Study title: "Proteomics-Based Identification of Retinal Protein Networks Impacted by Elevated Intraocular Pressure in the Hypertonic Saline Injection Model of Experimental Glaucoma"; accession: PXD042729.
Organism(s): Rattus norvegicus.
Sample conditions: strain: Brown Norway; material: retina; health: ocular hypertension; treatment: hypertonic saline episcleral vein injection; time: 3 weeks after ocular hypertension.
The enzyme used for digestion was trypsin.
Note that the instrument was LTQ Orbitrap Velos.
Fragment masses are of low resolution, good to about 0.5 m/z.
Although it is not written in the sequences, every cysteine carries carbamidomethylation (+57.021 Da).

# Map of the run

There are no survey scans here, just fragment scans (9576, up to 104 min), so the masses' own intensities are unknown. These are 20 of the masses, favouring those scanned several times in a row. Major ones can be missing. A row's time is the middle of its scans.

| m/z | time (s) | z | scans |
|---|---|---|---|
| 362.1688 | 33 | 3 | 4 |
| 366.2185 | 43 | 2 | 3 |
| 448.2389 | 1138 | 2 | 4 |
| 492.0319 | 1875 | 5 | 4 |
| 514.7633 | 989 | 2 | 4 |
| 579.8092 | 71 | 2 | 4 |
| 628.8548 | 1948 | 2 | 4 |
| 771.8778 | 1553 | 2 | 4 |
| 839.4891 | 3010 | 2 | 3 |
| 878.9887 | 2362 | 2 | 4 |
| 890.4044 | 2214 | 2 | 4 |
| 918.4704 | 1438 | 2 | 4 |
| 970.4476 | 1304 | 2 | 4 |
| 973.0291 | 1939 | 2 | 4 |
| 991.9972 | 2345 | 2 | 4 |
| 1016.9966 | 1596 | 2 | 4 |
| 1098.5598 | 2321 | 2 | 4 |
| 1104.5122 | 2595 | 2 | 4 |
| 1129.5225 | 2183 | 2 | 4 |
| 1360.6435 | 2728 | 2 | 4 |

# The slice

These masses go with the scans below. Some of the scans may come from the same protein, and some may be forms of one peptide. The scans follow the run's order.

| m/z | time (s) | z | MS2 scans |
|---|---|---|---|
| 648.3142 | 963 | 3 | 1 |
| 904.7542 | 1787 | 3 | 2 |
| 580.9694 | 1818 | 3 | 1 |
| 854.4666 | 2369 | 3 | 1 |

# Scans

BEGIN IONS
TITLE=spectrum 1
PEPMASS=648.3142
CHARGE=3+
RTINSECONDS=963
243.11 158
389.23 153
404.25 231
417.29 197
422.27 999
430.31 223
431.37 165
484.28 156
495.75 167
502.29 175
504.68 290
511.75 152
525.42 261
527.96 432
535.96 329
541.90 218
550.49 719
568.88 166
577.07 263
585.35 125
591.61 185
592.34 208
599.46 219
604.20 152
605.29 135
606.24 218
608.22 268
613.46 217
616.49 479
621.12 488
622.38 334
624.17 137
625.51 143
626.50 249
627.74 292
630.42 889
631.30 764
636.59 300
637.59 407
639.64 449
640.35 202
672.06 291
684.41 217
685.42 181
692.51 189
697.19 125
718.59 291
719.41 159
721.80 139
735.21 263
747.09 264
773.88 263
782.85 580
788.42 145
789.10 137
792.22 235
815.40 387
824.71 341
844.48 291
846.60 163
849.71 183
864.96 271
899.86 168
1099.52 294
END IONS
What it could be: {"NQREGVCPEGSIDSAPVK": "99%"}
Protein: Serotransferrin (Tf, P12346)
Peak labels: 243.11 is b2, 484.28 is y5-17, 535.96 is b9^2+, 550.49 is y11^2+, 585.35 is b5, 616.49 is y6, 630.42 is y12^2+, 684.41 is b6, 721.80 is b13^2+, 844.48 is b7, 849.71 is b16^2+, 1099.52 is y11

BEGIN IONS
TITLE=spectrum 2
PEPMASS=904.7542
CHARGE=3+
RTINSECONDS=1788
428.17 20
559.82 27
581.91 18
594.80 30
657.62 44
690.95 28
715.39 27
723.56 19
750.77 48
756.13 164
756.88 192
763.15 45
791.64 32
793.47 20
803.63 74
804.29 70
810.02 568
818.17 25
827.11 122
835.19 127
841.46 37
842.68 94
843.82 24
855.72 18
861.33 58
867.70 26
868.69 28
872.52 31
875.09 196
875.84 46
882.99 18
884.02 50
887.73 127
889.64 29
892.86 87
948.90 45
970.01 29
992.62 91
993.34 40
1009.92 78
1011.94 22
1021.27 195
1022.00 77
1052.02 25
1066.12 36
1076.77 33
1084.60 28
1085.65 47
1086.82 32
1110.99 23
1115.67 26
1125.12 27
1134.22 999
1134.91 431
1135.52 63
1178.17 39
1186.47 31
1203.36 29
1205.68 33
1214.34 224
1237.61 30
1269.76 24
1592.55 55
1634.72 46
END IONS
What it could be: {"EGVCPEGSIDSAPVKWCALSHQER": "99%"}
Protein: Serotransferrin (Tf, P12346)
Peak labels: 428.17 is b4-18, 690.95 is b14-18^2+, 756.13 is y12^2+, 791.64 is y13^2+, 810.02 is y21^3+, 835.19 is y14^2+, 842.68 is y22^3+, 892.86 is y15^2+, 948.90 is y16^2+, 992.62 is y17^2+, 1021.27 is y18^2+, 1085.65 is y19^2+, 1134.22 is y20^2+, 1186.47 is y9, 1214.34 is y21^2+, 1269.76 is b23^2+

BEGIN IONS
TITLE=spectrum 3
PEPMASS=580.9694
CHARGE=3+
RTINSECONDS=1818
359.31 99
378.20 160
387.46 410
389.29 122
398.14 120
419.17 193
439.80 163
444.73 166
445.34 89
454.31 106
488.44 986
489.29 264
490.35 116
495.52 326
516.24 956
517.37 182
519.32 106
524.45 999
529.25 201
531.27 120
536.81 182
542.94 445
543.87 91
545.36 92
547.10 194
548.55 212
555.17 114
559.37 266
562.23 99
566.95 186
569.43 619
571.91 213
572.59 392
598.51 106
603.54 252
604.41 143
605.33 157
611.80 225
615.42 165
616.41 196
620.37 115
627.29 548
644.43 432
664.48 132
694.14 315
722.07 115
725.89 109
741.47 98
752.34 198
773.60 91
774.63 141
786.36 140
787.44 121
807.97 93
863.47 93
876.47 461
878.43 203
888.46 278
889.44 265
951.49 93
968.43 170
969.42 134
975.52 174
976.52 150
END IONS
What it could be: {"DREGFFTN[+0.9840]GLTLGGKK": "70%"}
Protein: Profilin-2 (Pfn2, Q9EPC6), if the peptide is right
Peak labels: 387.46 is y8^2+, 389.29 is y4, 444.73 is y9^2+, 495.52 is y10^2+, 542.94 is y15^3+, 603.54 is y6, 605.33 is b5, 620.37 is b11^2+, 752.34 is b6, 773.60 is y8, 888.46 is y9, 968.43 is b8, 969.42 is b8 M+1

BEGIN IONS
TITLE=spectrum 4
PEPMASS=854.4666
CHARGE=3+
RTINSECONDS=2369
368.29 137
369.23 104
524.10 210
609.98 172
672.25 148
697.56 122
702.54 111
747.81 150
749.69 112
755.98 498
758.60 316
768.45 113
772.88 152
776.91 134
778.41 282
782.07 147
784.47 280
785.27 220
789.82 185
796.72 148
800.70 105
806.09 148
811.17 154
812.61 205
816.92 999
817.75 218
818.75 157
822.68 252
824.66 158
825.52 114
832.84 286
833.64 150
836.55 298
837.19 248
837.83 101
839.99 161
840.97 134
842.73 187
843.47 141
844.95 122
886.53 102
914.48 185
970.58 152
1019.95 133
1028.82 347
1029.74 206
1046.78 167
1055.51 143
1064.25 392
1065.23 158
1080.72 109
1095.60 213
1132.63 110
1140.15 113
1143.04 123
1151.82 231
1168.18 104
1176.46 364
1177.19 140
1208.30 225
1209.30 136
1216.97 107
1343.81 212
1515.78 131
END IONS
What it could be: {"IPSHAVVARN[+0.9840]GDGKEDLIWEILK": "95%"}
Protein: Serotransferrin (Tf, P12346)
Peak labels: 524.10 is b10^2+, 609.98 is b12^2+, 702.54 is b14^2+, 758.60 is y13^2+, 768.45 is b21^3+, 784.47 is y6-17 or y21^3+, 806.09 is b22^3+, 816.92 is y22^3+, 824.66 is b16^2+, 914.48 is y7 or b9-17, 1028.82 is y18^2+, 1046.78 is b10, 1064.25 is y19^2+, 1132.63 is y20^2+, 1151.82 is b21^2+, 1176.46 is y21^2+, 1208.30 is b22^2+, 1343.81 is y11, 1515.78 is y13

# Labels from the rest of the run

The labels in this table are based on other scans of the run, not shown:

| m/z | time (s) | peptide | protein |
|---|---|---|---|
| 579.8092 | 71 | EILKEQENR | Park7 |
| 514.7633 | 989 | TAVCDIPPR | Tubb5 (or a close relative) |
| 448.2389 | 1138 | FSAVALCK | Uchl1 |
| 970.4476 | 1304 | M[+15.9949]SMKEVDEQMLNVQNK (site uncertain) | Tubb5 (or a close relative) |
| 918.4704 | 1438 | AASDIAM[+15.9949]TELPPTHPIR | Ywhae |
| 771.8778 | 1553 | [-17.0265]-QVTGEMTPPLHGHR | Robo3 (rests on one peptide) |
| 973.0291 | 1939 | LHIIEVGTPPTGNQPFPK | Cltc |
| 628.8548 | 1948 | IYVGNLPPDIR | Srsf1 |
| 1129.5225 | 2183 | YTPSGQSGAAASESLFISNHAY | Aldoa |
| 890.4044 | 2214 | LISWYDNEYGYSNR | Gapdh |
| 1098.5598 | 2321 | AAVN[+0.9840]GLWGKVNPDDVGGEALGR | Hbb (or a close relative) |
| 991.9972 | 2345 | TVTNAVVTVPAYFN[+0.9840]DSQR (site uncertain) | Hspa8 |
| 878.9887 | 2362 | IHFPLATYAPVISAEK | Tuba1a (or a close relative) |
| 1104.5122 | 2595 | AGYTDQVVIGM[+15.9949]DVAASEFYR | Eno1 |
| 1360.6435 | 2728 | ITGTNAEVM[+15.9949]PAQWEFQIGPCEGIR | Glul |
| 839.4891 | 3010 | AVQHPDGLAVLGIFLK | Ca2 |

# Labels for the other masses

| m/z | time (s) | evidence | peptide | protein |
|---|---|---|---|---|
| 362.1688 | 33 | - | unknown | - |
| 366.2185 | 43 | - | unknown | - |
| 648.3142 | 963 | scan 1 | NQREGVCPEGSIDSAPVK | Tf |
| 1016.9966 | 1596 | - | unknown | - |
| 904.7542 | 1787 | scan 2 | EGVCPEGSIDSAPVKWCALSHQER | Tf |
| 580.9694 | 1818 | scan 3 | DREGFFTN[+0.9840]GLTLGGKK (uncertain) | Pfn2, if the peptide is right |
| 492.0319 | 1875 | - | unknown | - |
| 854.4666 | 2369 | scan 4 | IPSHAVVARN[+0.9840]GDGKEDLIWEILK | Tf |

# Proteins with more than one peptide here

- Scans 1, 2 and 4: 3 peptides of Serotransferrin (Tf, P12346). These scans cover residues 265-287 and 344-370 of its 698 residues.